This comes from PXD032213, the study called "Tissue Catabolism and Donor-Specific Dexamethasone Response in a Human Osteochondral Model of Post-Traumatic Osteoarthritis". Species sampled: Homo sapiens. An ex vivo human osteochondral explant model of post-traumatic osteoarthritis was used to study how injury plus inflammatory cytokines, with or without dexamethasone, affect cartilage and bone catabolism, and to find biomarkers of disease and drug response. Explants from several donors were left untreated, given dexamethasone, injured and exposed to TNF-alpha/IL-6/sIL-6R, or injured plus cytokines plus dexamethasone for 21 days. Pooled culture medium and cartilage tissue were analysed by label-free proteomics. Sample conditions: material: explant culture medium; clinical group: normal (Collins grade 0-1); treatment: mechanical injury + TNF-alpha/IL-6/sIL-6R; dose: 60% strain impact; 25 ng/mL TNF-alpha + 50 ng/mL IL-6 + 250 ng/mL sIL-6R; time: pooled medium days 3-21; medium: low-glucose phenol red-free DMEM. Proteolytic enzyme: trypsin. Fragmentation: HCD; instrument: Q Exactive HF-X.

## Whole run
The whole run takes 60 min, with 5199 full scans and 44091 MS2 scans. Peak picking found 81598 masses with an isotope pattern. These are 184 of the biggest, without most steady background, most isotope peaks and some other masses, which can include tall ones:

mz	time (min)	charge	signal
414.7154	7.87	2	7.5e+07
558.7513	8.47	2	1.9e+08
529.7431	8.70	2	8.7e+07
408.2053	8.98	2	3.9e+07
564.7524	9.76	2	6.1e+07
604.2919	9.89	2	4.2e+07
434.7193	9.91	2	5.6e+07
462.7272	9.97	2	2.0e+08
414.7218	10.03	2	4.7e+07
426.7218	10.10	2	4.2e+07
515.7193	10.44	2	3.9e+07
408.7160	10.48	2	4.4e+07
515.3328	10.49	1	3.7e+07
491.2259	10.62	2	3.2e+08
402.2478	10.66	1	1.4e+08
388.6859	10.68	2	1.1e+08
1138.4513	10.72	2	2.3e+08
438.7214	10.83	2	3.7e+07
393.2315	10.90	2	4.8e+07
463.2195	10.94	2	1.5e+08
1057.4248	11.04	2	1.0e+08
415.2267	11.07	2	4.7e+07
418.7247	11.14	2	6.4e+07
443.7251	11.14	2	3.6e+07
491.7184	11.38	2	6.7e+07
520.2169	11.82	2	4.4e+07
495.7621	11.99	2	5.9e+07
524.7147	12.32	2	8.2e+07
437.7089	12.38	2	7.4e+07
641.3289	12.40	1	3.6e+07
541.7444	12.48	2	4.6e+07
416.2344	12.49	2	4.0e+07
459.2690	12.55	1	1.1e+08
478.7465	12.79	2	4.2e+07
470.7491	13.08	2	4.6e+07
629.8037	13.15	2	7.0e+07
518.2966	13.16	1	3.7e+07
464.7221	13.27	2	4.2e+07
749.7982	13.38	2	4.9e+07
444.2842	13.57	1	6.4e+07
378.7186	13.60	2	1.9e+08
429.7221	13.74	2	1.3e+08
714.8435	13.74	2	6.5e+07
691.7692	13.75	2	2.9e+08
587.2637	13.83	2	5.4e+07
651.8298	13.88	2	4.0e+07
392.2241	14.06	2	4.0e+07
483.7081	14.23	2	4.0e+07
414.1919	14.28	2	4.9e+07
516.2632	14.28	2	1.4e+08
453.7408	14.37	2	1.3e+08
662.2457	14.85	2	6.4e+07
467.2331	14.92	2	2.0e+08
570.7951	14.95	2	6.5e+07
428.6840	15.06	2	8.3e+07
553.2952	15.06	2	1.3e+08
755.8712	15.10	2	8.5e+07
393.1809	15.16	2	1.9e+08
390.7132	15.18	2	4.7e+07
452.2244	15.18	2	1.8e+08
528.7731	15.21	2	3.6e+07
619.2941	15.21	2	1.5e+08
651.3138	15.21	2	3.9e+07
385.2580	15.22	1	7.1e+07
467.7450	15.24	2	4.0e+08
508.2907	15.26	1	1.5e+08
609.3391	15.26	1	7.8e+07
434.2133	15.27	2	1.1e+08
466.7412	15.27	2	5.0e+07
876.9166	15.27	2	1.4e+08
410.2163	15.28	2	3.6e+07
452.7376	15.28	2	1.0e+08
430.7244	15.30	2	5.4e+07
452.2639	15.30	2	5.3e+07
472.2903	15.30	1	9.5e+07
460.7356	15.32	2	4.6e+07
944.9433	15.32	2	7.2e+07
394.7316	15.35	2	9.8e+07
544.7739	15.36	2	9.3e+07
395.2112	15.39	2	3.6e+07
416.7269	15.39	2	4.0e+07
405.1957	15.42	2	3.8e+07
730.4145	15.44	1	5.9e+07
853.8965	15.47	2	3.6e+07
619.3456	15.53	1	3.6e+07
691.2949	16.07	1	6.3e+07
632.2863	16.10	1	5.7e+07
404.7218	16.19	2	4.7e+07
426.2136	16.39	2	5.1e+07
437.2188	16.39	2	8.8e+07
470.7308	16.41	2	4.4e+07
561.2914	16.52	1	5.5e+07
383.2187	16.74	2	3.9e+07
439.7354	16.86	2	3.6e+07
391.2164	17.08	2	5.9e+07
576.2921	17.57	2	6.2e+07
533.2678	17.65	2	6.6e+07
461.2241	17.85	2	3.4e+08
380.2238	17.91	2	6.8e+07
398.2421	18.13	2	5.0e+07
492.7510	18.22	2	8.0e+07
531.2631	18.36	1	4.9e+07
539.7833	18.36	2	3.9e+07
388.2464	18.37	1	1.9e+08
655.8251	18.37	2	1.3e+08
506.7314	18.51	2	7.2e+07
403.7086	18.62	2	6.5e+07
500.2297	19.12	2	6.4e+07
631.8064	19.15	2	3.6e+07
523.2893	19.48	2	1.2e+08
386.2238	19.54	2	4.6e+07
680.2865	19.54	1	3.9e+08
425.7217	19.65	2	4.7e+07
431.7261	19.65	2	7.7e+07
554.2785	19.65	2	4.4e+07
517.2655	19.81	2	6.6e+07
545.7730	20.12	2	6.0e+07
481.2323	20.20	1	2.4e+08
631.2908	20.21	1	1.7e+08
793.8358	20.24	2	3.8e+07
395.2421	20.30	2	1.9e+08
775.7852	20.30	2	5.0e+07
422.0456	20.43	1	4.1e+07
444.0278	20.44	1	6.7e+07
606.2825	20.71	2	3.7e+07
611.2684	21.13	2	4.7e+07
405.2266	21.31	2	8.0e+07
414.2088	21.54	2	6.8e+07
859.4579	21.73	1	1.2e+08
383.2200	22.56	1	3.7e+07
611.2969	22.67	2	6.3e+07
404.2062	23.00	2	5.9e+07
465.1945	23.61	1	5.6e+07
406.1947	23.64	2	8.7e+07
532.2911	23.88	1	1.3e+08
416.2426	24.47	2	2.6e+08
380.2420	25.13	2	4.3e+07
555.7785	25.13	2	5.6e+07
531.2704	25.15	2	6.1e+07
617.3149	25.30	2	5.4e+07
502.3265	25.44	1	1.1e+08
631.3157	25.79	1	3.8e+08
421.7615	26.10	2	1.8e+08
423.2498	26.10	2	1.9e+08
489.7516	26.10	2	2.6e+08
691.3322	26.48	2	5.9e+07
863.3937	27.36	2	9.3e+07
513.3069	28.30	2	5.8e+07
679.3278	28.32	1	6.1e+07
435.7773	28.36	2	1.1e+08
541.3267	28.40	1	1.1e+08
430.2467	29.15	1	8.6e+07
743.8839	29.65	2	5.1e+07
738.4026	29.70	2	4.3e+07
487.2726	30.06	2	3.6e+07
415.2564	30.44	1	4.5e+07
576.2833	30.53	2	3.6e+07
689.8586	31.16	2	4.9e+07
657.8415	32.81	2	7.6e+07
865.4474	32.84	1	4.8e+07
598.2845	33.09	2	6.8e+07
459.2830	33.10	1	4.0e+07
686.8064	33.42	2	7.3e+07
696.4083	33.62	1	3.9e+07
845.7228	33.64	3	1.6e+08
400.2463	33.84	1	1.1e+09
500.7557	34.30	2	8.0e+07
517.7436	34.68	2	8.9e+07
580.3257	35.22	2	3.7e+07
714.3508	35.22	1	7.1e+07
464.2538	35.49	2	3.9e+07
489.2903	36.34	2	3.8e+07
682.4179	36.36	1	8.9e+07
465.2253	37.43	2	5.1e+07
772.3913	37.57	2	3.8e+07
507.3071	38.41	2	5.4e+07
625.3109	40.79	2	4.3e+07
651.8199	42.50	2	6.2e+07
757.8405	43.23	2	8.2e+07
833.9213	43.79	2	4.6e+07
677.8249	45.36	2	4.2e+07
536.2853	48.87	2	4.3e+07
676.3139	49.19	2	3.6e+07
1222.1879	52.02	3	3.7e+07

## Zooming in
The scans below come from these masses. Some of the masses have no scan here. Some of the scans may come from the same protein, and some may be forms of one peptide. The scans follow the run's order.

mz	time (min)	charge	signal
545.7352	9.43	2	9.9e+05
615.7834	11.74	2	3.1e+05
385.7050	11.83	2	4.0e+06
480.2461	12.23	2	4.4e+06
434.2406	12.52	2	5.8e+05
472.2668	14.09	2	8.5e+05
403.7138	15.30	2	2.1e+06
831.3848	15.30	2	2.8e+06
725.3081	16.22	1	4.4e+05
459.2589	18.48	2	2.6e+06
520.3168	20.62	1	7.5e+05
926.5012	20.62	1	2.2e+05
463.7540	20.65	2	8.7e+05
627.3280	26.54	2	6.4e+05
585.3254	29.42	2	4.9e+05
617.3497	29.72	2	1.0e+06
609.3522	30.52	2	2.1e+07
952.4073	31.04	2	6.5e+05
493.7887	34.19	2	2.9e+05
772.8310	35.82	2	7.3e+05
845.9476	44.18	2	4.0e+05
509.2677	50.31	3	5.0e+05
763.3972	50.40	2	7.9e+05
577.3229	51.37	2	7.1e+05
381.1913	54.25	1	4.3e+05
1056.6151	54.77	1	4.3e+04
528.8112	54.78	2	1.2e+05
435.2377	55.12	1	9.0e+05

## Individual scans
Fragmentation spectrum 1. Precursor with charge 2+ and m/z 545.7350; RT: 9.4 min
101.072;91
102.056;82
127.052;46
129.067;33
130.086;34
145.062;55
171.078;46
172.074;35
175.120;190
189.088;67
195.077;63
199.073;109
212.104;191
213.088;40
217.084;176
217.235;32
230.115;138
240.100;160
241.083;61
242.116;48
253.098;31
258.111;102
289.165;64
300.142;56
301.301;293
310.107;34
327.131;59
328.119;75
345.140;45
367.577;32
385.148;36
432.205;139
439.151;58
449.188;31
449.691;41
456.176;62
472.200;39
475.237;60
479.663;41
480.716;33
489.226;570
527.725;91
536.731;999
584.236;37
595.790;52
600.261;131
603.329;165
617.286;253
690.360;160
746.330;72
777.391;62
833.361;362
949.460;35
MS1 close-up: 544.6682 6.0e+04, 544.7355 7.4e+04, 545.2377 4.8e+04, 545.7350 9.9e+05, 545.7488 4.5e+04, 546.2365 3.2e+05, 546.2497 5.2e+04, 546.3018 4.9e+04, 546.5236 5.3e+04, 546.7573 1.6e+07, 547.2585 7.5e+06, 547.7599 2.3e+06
Fragment matches: {"101.072": "a1", "102.056": "Imm-E", "175.120": "y1", "189.088": "int. ES-CO", "199.073": "int. ES-H2O", "217.084": "int. ES", "230.115": "a2", "240.100": "b2-H2O", "241.083": "b2-NH3", "258.111": "b2", "327.131": "b3-H2O", "328.119": "b3-NH3", "345.140": "b3", "432.205": "y3", "456.176": "b4-H2O", "472.200": "y4-NH3", "489.226": "y4", "536.731": "prec-H2O++", "584.236": "b5-H2O", "600.261": "y5-NH3", "617.286": "y5", "746.330": "y6", "833.361": "y7"}
Peptide call: QESEQGPC(cam)R
Assignment confidence: 99%
Next best: none close
Protein: Insulin-like growth factor-binding protein 5 (IGFBP5, P24593)

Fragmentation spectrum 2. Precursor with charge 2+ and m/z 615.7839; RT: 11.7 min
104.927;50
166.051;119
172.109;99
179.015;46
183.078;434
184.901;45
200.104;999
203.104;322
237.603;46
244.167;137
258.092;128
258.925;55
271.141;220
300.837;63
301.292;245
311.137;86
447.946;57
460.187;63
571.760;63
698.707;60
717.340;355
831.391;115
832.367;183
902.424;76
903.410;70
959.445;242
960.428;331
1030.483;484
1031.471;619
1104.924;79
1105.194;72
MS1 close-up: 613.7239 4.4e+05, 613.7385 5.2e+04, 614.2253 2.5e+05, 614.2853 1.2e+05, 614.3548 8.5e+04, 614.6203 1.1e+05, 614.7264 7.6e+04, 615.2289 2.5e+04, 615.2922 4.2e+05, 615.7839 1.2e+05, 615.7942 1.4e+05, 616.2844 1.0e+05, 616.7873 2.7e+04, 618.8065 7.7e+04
Fragment matches: {"172.109": "a2", "183.078": "b2-NH3", "200.104": "b2", "203.104": "y2", "258.092": "int. PC(cam)", "271.141": "b3", "311.137": "b4-NH3", "460.187": "y4", "717.340": "y6", "832.367": "y7", "903.410": "y8", "960.428": "y9", "1031.471": "y10"}
Peptide call: AQAGAN(deam)TRPC(cam)PS
Assignment confidence: 99%
Next best: none close
Protein: Basement membrane-specific heparan sulfate proteoglycan core protein (HSPG2, P98160)

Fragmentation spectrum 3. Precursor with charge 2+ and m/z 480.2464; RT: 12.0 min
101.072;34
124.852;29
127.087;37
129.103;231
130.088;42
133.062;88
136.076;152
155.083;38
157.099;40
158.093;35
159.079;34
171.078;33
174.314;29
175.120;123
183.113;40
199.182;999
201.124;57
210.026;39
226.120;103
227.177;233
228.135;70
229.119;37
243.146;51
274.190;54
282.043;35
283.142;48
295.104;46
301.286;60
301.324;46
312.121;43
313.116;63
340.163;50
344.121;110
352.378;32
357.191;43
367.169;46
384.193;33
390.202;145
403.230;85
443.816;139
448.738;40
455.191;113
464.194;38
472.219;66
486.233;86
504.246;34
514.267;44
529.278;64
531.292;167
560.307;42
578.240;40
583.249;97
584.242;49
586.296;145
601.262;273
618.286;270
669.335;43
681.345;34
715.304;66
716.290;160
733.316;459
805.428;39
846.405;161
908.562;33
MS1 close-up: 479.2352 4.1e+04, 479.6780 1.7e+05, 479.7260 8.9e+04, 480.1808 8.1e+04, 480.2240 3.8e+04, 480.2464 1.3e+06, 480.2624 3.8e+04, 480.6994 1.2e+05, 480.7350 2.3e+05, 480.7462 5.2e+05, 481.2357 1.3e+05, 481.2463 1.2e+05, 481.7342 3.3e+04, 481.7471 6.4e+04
Fragment matches: {"133.062": "y1", "199.182": "a2", "201.124": "int. LD-CO", "227.177": "b2", "229.119": "int. LD", "243.146": "int. NK", "344.121": "int. DGGN", "357.191": "int. GGNK", "390.202": "y3", "486.233": "y4-H2O", "504.246": "y4", "601.262": "y6-NH3", "618.286": "y6", "715.304": "y7-H2O", "716.290": "y7-NH3", "733.316": "y7", "846.405": "y8"}
Peptide call: ILDGGNKEN
Assignment confidence: 99%
Next best: none close
Protein: C-X-C motif chemokine 5 (CXCL5, P42830)

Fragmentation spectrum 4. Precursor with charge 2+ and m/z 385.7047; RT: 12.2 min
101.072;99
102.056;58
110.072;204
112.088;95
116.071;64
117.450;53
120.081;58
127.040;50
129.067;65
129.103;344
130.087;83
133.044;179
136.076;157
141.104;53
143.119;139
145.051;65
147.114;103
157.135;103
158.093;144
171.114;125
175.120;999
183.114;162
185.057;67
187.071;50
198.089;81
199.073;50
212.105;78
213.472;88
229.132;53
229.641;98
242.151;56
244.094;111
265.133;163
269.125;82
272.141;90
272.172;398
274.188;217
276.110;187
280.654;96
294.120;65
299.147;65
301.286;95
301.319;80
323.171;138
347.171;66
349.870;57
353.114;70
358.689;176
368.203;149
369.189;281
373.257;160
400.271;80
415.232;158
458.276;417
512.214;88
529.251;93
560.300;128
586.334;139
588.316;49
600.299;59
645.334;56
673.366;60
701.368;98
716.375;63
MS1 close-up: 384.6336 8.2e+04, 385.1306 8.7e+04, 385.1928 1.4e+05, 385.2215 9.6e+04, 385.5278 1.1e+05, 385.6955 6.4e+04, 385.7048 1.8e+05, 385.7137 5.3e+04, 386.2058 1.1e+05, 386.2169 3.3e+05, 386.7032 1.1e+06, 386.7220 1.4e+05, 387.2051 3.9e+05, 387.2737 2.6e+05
Fragment matches: {"112.088": "Imm-R-NH3", "133.044": "Imm-C(cam)", "143.119": "a2", "158.093": "y1-NH3", "171.114": "b2", "175.120": "y1", "242.151": "b3", "265.133": "y4++", "272.172": "y2", "529.251": "y4", "600.299": "y5"}
Peptide call: AVAPC(cam)PR
Assignment confidence: 80%
Next best: none close
Protein: Chondroadherin-like protein (CHADL, Q6NUI6), if the peptide is right

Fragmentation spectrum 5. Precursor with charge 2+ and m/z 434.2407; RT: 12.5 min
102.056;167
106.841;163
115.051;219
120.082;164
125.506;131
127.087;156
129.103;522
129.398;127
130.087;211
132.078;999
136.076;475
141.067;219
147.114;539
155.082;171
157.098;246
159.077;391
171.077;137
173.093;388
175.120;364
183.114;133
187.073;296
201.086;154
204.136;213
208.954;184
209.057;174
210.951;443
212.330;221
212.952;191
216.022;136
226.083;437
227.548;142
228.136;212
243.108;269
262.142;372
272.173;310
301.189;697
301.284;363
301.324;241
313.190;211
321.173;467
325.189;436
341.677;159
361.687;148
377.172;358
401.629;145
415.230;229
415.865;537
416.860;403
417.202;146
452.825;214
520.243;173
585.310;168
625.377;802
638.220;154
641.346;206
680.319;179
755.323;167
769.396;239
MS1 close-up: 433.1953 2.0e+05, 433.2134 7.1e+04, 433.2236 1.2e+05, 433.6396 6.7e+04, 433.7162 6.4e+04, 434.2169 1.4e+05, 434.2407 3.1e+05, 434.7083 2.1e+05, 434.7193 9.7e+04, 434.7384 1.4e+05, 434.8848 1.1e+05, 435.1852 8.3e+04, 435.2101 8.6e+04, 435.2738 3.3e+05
Fragment matches: {"129.103": "y1-H2O", "130.087": "y1-NH3", "147.114": "y1", "204.136": "y2", "226.083": "b2-NH3", "243.108": "b2", "301.189": "y3", "313.190": "y6++", "325.189": "int. PLN", "415.230": "y4", "625.377": "y6"}
Peptide call: NQPLNPGK
Assignment confidence: 98%
Next best: none close
Protein: Vascular endothelial growth factor C (VEGFC, P49767)

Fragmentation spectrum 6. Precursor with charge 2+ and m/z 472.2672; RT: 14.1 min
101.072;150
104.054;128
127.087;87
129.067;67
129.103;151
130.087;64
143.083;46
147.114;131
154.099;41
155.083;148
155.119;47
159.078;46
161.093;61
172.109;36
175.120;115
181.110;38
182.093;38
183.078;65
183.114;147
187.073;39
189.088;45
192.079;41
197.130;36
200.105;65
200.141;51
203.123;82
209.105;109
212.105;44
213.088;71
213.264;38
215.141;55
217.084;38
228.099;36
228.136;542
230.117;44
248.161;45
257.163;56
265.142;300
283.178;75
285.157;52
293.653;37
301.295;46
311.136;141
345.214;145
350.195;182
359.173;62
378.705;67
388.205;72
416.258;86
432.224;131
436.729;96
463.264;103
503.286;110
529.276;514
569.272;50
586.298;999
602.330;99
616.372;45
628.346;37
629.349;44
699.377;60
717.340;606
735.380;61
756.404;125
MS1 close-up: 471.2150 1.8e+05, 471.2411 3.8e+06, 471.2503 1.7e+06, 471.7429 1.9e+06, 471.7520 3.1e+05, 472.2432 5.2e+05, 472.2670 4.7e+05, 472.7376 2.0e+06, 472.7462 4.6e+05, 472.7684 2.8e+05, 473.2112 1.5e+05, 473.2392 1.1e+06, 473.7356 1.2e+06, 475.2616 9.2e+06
Fragment matches: {"101.072": "a1", "129.103": "y1-H2O", "130.087": "y1-NH3", "147.114": "y1", "172.109": "a2", "182.093": "b2-H2O", "183.078": "b2-NH3", "200.105": "b2", "248.161": "y2", "311.136": "b3-NH3", "345.214": "y3", "416.258": "y4", "463.264": "prec-H2O++", "503.286": "y5", "616.372": "y6"}
Peptide call: QAQLSAPTK
Assignment confidence: 99%
Next best: none close
Protein: Collagen alpha-1(XI) chain (COL11A1, P12107)

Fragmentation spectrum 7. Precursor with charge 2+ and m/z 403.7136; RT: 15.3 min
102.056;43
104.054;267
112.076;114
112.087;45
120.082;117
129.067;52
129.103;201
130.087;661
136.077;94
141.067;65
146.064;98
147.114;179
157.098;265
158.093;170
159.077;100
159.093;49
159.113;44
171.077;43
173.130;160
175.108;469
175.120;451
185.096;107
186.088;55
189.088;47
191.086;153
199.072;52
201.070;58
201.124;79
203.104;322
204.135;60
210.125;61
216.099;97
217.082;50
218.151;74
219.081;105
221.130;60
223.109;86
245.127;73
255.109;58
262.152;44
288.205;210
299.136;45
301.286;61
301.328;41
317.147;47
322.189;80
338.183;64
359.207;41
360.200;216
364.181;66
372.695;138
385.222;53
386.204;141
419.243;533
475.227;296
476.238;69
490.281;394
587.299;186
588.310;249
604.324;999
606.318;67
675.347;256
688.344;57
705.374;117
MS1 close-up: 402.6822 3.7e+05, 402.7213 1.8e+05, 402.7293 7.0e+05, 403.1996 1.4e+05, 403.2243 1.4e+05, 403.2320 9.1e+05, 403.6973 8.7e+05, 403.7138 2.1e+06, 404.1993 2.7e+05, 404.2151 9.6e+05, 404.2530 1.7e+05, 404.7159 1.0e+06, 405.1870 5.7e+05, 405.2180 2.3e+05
Fragment matches: {"112.087": "Imm-R-NH3", "120.082": "Imm-F", "158.093": "y1-NH3", "175.108": "a2", "175.120": "y1", "185.096": "b2-H2O", "186.088": "int. NA", "203.104": "b2", "216.099": "int. TN", "299.136": "b3-H2O", "317.147": "b3", "322.189": "y2", "419.243": "y3", "490.281": "y4", "587.299": "y5-NH3", "604.324": "y5", "688.344": "y6-NH3", "705.374": "y6"}
Peptide call: TTNAPFR
Assignment confidence: 99%
Next best: none close
Protein: Leukocyte elastase inhibitor (SERPINB1, P30740)

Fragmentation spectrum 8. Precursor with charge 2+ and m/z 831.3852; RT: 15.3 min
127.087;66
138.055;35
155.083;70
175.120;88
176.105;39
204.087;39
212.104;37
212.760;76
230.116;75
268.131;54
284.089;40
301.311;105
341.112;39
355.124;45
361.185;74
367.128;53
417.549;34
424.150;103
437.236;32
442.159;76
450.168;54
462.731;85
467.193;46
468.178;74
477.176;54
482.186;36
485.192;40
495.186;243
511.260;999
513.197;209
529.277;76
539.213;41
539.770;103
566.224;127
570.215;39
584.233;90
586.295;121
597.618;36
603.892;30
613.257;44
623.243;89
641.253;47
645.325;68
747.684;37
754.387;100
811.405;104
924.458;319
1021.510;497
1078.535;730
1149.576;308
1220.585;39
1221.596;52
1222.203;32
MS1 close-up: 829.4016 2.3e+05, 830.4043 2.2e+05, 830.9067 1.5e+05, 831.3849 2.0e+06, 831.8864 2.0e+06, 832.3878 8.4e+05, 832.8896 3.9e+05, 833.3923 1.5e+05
Fragment matches: {"127.087": "int. GP-CO", "155.083": "int. GP", "175.120": "y1", "268.131": "int. P(ox)GP", "284.089": "b3-NH3", "341.112": "b4-NH3", "361.185": "y3", "462.731": "y10++", "511.260": "y11++", "539.770": "y12++", "566.224": "b6-H2O", "584.233": "b6", "613.257": "a7", "623.243": "b7-H2O", "641.253": "b7", "924.458": "y10", "1021.510": "y11", "1078.535": "y12"}
Peptide call: GNEGP(ox)P(ox)GPPGPAGSPGER
Assignment confidence: 40%
Next best: none close
Protein: Collagen alpha-1(V) chain (COL5A1, P20908), if the peptide is right

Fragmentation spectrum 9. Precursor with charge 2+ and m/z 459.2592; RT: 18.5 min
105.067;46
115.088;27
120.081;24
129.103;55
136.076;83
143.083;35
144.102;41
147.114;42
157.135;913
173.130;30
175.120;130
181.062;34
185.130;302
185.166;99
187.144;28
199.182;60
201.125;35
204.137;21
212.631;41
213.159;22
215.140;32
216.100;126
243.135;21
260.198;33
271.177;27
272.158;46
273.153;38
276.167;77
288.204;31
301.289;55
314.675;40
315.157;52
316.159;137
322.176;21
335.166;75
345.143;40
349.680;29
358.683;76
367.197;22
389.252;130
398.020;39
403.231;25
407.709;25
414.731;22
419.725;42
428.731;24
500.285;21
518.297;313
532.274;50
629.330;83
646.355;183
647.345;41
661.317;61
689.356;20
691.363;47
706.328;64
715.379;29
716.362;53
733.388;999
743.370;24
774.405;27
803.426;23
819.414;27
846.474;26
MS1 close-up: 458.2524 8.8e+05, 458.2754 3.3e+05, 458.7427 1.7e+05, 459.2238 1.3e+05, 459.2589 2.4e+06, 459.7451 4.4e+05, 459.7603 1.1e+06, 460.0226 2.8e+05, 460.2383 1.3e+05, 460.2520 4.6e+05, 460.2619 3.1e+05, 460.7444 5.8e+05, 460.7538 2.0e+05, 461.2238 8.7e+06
Fragment matches: {"157.135": "a2", "173.130": "int. LS-CO", "175.120": "y1", "185.130": "b2", "187.144": "int. IT-CO", "201.125": "int. LS", "215.140": "int. IT", "216.100": "int. SQ", "243.135": "int. EI", "276.167": "y2", "314.675": "y5-H2O++", "345.143": "int. SQE", "358.683": "y6-NH3++", "367.197": "y6++", "389.252": "y3", "414.731": "y7-H2O++", "500.285": "y4-H2O", "518.297": "y4", "629.330": "y5-NH3", "646.355": "y5", "715.379": "y6-H2O", "716.362": "y6-NH3", "733.388": "y6", "846.474": "y7"}
Peptide call: ALSQEITR
Assignment confidence: 99%
Next best: none close
Protein: Cytokine-like protein 1 (CYTL1, Q9NRR1)

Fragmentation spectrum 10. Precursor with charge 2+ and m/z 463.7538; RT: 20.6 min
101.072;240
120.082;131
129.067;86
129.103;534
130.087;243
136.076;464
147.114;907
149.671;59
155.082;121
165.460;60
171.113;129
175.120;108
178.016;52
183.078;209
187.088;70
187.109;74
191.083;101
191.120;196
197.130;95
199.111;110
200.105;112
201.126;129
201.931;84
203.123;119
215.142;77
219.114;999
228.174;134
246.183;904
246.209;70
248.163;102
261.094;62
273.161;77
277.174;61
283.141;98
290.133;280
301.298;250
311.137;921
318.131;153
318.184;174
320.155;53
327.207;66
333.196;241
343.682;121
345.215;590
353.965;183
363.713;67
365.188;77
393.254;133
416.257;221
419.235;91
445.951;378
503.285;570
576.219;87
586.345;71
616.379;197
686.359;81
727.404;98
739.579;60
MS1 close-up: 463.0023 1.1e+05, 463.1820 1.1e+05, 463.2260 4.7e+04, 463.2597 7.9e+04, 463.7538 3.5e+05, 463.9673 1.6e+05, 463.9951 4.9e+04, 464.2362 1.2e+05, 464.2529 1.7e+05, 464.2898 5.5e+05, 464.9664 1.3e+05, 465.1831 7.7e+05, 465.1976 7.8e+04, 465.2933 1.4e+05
Against scan 6, the neutral mass is about 17.03 Da lighter. Recurring here: that scan's y1, y2, y3, y4, y5 and y6. Moved by the same mass: that scan's b2 to 183.078.
Fragment matches: {"101.072": "Imm-Q", "129.103": "y1-H2O", "130.087": "y1-NH3", "147.114": "y1", "155.082": "a2", "183.078": "b2", "248.163": "y2", "283.141": "a3", "311.137": "b3", "327.207": "y3-H2O", "345.215": "y3", "363.713": "y7-H2O++", "416.257": "y4", "503.285": "y5", "616.379": "y6", "727.404": "y7-NH3"}
Peptide call: (pyro)-QAQLSAPTK
Assignment confidence: 99%
Next best: none close
Protein: Collagen alpha-1(XI) chain (COL11A1, P12107)

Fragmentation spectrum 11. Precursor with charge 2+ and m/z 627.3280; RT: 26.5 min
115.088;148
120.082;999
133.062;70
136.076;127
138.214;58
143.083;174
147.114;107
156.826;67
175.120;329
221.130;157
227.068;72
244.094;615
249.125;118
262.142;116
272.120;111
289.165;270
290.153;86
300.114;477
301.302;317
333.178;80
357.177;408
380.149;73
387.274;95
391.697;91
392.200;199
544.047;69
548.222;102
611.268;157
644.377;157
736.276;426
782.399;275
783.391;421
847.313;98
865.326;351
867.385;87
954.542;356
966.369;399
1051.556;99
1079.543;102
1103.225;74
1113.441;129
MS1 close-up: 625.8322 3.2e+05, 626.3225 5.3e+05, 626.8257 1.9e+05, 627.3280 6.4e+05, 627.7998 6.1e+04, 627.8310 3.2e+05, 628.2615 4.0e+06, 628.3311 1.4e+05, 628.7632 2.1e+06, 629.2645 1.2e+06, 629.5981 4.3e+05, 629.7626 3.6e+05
Fragment matches: {"175.120": "y1", "272.120": "a2", "300.114": "b2", "387.274": "y3", "644.377": "y5", "867.385": "b7", "954.542": "y8", "1079.543": "b9"}
Peptide call: C(pyrocam)RPVNQEIVR
Assignment confidence: 40%
Next best: none close
Protein: Basement membrane-specific heparan sulfate proteoglycan core protein (HSPG2, P98160), if the peptide is right

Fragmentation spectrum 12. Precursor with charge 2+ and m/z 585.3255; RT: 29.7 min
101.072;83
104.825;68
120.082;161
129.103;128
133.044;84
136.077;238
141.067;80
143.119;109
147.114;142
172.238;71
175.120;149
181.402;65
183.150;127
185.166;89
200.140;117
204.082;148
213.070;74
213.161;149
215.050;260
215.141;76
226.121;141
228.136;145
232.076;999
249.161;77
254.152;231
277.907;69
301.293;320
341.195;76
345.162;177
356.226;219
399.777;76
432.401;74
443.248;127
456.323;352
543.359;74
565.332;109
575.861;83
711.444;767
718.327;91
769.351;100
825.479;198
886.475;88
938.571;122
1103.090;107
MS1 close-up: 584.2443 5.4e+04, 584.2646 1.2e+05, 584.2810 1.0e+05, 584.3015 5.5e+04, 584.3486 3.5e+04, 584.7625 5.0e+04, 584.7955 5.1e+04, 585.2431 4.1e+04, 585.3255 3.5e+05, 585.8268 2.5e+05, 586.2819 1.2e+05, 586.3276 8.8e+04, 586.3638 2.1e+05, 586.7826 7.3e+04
Fragment matches: {"129.103": "y1-H2O", "133.044": "Imm-C(cam)", "147.114": "y1", "185.166": "int. IV-CO", "200.140": "int. LN-CO", "204.082": "a2", "213.161": "int. IV", "228.136": "int. LN", "232.076": "b2", "345.162": "b3", "356.226": "y7++", "456.323": "y4", "543.359": "y5", "711.444": "y7", "825.479": "y8", "938.571": "y9"}
Peptide call: AC(cam)LNPASPIVK
Assignment confidence: 99%
Next best: none close
Protein: Growth-regulated alpha protein (CXCL1, P09341)

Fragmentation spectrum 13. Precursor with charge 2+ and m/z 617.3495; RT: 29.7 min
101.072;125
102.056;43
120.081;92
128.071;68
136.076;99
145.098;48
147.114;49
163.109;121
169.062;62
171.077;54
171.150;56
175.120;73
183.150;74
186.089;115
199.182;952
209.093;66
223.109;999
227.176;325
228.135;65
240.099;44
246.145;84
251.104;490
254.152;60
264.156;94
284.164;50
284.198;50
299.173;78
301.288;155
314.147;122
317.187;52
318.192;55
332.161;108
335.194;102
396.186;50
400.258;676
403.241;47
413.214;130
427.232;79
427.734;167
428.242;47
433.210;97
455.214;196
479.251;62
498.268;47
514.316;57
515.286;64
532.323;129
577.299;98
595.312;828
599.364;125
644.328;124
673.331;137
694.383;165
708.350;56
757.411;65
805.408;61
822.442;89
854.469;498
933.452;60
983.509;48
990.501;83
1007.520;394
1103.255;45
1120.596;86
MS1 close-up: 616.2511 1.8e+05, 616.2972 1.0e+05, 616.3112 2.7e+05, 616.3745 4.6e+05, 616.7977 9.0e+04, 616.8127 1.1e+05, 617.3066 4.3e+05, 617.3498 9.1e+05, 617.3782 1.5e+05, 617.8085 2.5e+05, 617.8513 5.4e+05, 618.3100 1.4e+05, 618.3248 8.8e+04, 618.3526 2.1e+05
Fragment matches: no ion series assigned
Peptide call: unassigned

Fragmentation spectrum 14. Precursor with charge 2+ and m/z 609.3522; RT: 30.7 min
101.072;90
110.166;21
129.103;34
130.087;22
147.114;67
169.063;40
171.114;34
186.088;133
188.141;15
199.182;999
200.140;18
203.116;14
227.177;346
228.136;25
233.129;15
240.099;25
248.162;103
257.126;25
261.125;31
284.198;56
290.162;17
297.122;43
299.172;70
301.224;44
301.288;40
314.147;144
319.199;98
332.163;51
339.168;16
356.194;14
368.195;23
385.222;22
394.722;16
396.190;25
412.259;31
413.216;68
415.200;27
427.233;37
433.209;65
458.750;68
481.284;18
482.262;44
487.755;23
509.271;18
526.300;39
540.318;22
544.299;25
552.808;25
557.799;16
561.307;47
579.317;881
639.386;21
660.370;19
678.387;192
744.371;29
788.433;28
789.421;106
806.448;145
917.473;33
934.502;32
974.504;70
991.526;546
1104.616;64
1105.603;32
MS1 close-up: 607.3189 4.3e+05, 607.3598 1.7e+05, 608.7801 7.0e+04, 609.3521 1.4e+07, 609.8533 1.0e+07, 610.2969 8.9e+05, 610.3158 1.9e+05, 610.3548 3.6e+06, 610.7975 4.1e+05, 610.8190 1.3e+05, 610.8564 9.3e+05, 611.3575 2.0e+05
Fragment matches: {"101.072": "Imm-Q", "129.103": "y1-H2O", "130.087": "y1-NH3", "147.114": "y1", "171.114": "int. LG", "186.088": "int. GQ", "199.182": "a2", "200.140": "int. QV-CO", "227.177": "b2", "228.136": "int. QV", "233.129": "int. PY-CO", "248.162": "y2", "257.126": "int. QQ", "261.125": "int. PY", "284.198": "b3", "290.162": "y5++", "299.172": "int. LGQ", "314.147": "int. GQQ", "319.199": "y3", "332.163": "int. PYA", "356.194": "int. QQV", "394.722": "y7-H2O++", "412.259": "b4", "413.216": "int. GQQV", "427.233": "int. LGQQ", "433.209": "int. PYAT", "458.750": "y8-H2O++", "482.262": "y4", "487.755": "y9-NH3++", "540.318": "b5", "544.299": "y10-NH3++", "552.808": "y10++", "561.307": "y5-H2O", "579.317": "y5", "639.386": "b6", "660.370": "y6-H2O", "678.387": "y6", "788.433": "y7-H2O", "789.421": "y7-NH3", "806.448": "y7", "917.473": "y8-NH3", "934.502": "y8", "974.504": "y9-NH3", "991.526": "y9", "1104.616": "y10"}
Peptide call: ILGQQVPYATK
Assignment confidence: 99%
Next best: none close
Protein: Chitinase-3-like protein 1 (CHI3L1, P36222)

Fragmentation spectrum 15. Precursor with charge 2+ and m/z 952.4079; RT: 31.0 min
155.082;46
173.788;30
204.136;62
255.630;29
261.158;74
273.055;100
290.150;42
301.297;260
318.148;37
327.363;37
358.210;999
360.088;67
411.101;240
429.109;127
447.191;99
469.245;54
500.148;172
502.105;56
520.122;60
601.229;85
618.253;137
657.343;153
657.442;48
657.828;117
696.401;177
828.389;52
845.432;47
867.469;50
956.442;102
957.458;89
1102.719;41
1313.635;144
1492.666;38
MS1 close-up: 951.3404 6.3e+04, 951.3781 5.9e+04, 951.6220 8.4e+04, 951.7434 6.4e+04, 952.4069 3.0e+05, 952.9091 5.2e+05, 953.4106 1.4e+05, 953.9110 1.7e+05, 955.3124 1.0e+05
Fragment matches: {"155.082": "int. PG", "204.136": "y2", "261.158": "y3", "273.055": "b2", "318.148": "int. PGY", "358.210": "y4", "360.088": "b3", "447.191": "int. PGYE", "469.245": "y5-NH3", "502.105": "b4-H2O", "520.122": "b4", "618.253": "int. PGYEGN", "657.343": "y13++", "696.401": "y7", "867.469": "y9", "1313.635": "y13"}
Peptide call: C(pyrocam)ESC(cam)APGYEGNPIQPGGK
Assignment confidence: 75%
Next best: none close
Protein: Basement membrane-specific heparan sulfate proteoglycan core protein (HSPG2, P98160), if the peptide is right

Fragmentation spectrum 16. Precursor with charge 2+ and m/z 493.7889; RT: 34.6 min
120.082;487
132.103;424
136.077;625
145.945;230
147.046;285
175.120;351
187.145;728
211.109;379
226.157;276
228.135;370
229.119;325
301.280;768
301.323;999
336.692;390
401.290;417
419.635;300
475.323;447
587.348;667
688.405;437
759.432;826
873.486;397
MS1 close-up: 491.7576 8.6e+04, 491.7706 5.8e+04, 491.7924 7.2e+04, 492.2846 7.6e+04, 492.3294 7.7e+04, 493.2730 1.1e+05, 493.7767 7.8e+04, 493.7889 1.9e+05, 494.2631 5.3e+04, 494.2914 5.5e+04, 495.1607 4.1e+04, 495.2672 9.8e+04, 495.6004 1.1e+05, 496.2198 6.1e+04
Fragment matches: {"175.120": "y1", "211.109": "b2-NH3", "228.135": "b2", "401.290": "y3", "587.348": "y5", "688.405": "y6", "759.432": "y7", "873.486": "y8"}
Peptide call: LNATADILR
Assignment confidence: 99%
Next best: none close
Protein: Leukemia inhibitory factor (LIF, P15018)

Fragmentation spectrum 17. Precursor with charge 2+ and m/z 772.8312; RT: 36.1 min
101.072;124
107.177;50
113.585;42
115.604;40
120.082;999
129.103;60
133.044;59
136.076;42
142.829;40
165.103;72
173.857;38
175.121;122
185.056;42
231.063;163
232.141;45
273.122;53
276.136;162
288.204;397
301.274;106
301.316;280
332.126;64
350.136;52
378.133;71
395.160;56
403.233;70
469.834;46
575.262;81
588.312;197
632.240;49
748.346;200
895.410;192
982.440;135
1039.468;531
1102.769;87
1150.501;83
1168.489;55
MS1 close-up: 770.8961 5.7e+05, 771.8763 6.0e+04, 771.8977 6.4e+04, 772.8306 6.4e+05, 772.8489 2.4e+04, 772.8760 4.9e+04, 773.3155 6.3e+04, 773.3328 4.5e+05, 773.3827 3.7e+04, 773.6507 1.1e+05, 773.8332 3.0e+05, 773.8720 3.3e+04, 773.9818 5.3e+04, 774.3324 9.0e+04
Fragment matches: {"101.072": "Imm-Q", "120.082": "Imm-F", "133.044": "Imm-C(cam)", "175.121": "y1", "231.063": "b2", "273.122": "int. QGS", "276.136": "int. FQ", "288.204": "y2", "350.136": "a3", "378.133": "b3", "403.233": "y3", "575.262": "y10-H2O++", "588.312": "y5", "632.240": "b6-H2O", "748.346": "y6", "895.410": "y7", "982.440": "y8", "1039.468": "y9", "1150.501": "y10-NH3"}
Peptide call: DDFQGSFC(cam)GQDLR
Assignment confidence: 99%
Next best: none close
Protein: Chitinase-3-like protein 1 (CHI3L1, P36222)

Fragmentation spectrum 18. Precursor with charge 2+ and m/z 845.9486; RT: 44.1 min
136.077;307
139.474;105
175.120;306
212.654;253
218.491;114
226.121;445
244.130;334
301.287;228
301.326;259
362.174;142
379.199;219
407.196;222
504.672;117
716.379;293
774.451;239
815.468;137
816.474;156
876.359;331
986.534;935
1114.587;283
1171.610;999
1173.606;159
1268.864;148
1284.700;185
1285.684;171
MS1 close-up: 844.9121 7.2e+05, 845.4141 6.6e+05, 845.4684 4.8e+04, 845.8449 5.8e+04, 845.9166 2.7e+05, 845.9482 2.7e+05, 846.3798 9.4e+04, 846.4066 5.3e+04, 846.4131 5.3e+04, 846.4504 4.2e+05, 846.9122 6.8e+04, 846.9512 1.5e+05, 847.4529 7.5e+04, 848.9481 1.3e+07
Fragment matches: {"136.077": "Imm-Y", "175.120": "y1", "226.121": "b3-H2O", "244.130": "b3", "379.199": "a4", "407.196": "b4", "774.451": "y8", "986.534": "y10", "1114.587": "y12", "1171.610": "y13", "1284.700": "y14"}
Peptide call: GSVYIGGAPDVATLTGGR
Assignment confidence: 90%
Next best: none close
Protein: Basement membrane-specific heparan sulfate proteoglycan core protein (HSPG2, P98160)

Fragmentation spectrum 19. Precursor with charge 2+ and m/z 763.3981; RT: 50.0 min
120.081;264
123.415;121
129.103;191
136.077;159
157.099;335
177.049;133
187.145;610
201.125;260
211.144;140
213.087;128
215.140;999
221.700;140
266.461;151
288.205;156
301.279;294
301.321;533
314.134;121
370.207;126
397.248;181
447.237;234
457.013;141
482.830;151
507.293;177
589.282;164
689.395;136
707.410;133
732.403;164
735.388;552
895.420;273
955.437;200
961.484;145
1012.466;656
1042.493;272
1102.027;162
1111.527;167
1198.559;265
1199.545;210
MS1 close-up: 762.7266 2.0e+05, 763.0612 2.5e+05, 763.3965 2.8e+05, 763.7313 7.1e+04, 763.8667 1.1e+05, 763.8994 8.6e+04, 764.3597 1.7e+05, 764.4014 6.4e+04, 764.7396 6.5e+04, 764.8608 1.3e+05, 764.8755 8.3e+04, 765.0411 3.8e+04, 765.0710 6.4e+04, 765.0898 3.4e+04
Fragment matches: {"120.081": "Imm-F", "187.145": "a2", "215.140": "b2", "397.248": "b4-H2O", "447.237": "y4", "955.437": "y8", "1012.466": "y9", "1111.527": "y10", "1198.559": "y11"}
Peptide call: TLLSVGGW(kyn)NFGSQR
Assignment confidence: 35%
Next best: none close
Protein: Chitinase-3-like protein 1 (CHI3L1, P36222), if the peptide is right

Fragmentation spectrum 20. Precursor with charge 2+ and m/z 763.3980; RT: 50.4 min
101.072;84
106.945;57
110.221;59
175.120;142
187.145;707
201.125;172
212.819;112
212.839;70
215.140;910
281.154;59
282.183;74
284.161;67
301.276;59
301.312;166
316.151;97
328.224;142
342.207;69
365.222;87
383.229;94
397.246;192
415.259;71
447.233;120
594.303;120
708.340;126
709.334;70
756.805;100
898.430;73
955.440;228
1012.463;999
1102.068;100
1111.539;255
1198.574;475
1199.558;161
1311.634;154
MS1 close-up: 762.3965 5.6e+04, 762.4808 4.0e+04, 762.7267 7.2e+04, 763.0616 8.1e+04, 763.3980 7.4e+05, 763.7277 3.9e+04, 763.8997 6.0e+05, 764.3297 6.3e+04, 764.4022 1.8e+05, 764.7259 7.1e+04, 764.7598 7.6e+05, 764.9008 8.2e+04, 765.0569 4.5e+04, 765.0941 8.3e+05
Fragment matches: {"101.072": "Imm-Q", "175.120": "y1", "187.145": "a2", "201.125": "int. LS", "215.140": "b2", "328.224": "b3", "397.246": "b4-H2O", "415.259": "b4", "447.233": "y4", "594.303": "y5", "708.340": "y6", "898.430": "y7", "955.440": "y8", "1012.463": "y9", "1111.539": "y10", "1198.574": "y11", "1311.634": "y12"}
Peptide call: TLLSVGGW(kyn)NFGSQR
Assignment confidence: 90%
Next best: none close
Protein: Chitinase-3-like protein 1 (CHI3L1, P36222)

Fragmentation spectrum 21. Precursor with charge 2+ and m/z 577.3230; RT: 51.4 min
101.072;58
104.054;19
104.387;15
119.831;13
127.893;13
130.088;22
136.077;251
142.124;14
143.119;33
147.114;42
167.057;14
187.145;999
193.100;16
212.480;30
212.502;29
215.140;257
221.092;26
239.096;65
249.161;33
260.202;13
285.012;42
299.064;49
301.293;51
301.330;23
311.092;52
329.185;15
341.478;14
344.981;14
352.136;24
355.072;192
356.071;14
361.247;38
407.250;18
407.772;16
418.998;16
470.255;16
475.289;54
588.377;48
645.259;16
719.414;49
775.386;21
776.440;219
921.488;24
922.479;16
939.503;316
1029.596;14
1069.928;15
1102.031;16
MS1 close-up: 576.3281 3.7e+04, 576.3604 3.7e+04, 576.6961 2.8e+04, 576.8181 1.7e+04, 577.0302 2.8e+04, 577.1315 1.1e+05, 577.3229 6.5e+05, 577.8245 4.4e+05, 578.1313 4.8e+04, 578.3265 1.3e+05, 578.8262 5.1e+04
Fragment matches: {"104.054": "Imm-M", "130.088": "y1-NH3", "136.077": "Imm-Y", "147.114": "y1", "187.145": "a2", "193.100": "int. YG-CO", "215.140": "b2", "221.092": "int. YG", "260.202": "y2", "329.185": "int. LNT", "352.136": "int. YGM", "361.247": "y3", "470.255": "y8++", "475.289": "y4", "588.377": "y5", "719.414": "y6", "775.386": "b7-H2O", "776.440": "y7", "921.488": "y8-H2O", "922.479": "y8-NH3", "939.503": "y8"}
Peptide call: TLYGMLNTLK
Assignment confidence: 99%
Next best: none close
Protein: Chitinase-3-like protein 1 (CHI3L1, P36222)

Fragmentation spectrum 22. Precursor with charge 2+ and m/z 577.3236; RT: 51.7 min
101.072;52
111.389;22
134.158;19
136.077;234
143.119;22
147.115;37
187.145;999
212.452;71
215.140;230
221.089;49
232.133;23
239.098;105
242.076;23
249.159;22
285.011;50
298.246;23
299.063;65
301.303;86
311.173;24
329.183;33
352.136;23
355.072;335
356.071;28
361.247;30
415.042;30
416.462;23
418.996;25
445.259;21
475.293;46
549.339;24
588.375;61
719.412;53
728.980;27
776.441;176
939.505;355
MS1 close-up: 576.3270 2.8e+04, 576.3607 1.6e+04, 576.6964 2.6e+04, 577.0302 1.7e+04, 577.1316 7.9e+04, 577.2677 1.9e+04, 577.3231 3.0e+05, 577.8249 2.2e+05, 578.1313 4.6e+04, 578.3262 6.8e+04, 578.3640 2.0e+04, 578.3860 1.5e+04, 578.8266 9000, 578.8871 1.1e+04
Same precursor as scan 21 and at about the same time. Shared peaks include scan 21's b2, y1, y3, y4, y5, y6, y7 and y8.
Fragment matches: {"136.077": "Imm-Y", "147.115": "y1", "187.145": "a2", "215.140": "b2", "311.173": "int. LNT-H2O", "329.183": "int. LNT", "352.136": "int. YGM", "361.247": "y3", "475.293": "y4", "588.375": "y5", "719.412": "y6", "776.441": "y7", "939.505": "y8"}
Peptide call: TLYGMLNTLK
Assignment confidence: 99%
Next best: none close
Protein: Chitinase-3-like protein 1 (CHI3L1, P36222)

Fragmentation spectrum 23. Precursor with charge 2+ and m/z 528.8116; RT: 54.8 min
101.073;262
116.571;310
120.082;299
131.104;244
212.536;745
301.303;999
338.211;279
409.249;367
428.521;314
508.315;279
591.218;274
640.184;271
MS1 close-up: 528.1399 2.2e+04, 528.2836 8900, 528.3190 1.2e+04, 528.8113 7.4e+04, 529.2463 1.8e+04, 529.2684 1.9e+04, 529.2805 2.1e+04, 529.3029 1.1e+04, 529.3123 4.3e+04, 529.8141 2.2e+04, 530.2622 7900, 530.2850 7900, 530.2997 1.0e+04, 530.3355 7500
Fragment matches: {"120.082": "Imm-F", "338.211": "b3", "409.249": "b4", "508.315": "b5"}
Peptide call: (pyro)-QIIAVLAQAF
Assignment confidence: 90%
Next best: none close
Protein: Leukemia inhibitory factor (LIF, P15018)

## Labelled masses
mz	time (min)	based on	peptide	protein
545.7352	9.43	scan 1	QESEQGPC(cam)R	IGFBP5
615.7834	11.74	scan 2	AQAGAN(deam)TRPC(cam)PS	HSPG2
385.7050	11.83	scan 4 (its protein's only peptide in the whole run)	AVAPC(cam)PR (uncertain)	CHADL, if the peptide is right (rests on one peptide)
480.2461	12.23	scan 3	ILDGGNKEN	CXCL5
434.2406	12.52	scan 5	NQPLNPGK	VEGFC
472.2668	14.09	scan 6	QAQLSAPTK	COL11A1
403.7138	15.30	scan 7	TTNAPFR	SERPINB1
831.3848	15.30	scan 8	GNEGP(ox)P(ox)GPPGPAGSPGER (only a guess)	COL5A1, if the peptide is right
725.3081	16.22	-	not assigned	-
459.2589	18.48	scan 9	ALSQEITR	CYTL1
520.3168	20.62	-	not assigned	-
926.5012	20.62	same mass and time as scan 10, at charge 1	(pyro)-QAQLSAPTK	COL11A1
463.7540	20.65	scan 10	(pyro)-QAQLSAPTK	COL11A1
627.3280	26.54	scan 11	C(pyrocam)RPVNQEIVR (only a guess)	HSPG2, if the peptide is right
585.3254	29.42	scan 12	AC(cam)LNPASPIVK	CXCL1
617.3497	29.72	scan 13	not assigned	-
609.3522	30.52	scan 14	ILGQQVPYATK	CHI3L1
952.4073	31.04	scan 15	C(pyrocam)ESC(cam)APGYEGNPIQPGGK (uncertain)	HSPG2, if the peptide is right
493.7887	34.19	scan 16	LNATADILR	LIF
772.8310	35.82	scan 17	DDFQGSFC(cam)GQDLR	CHI3L1
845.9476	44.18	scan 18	GSVYIGGAPDVATLTGGR	HSPG2
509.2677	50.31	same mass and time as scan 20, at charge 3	TLLSVGGW(kyn)NFGSQR	CHI3L1
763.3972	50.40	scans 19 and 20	TLLSVGGW(kyn)NFGSQR	CHI3L1
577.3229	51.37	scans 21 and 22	TLYGMLNTLK	CHI3L1
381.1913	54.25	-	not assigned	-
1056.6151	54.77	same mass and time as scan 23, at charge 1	(pyro)-QIIAVLAQAF	LIF
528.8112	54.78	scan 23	(pyro)-QIIAVLAQAF	LIF
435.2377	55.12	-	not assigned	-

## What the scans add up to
- Scans 2 and 18: 2 peptides of Basement membrane-specific heparan sulfate proteoglycan core protein (HSPG2, P98160). These scans cover residues 4330-4347 and 4380-4391 of its 4391 residues. Scans 11 and 15 may belong here too.
- Scans 14, 17, 20, 21 and 22: 4 peptides of Chitinase-3-like protein 1 (CHI3L1, P36222). These scans cover residues 75-84, 92-105, 311-321 and 357-369 of its 383 residues. Scan 19 may belong here too.
- Scans 16 and 23: 2 peptides of Leukemia inhibitory factor (LIF, P15018). These scans cover residues 137-145 and 193-202 of its 202 residues.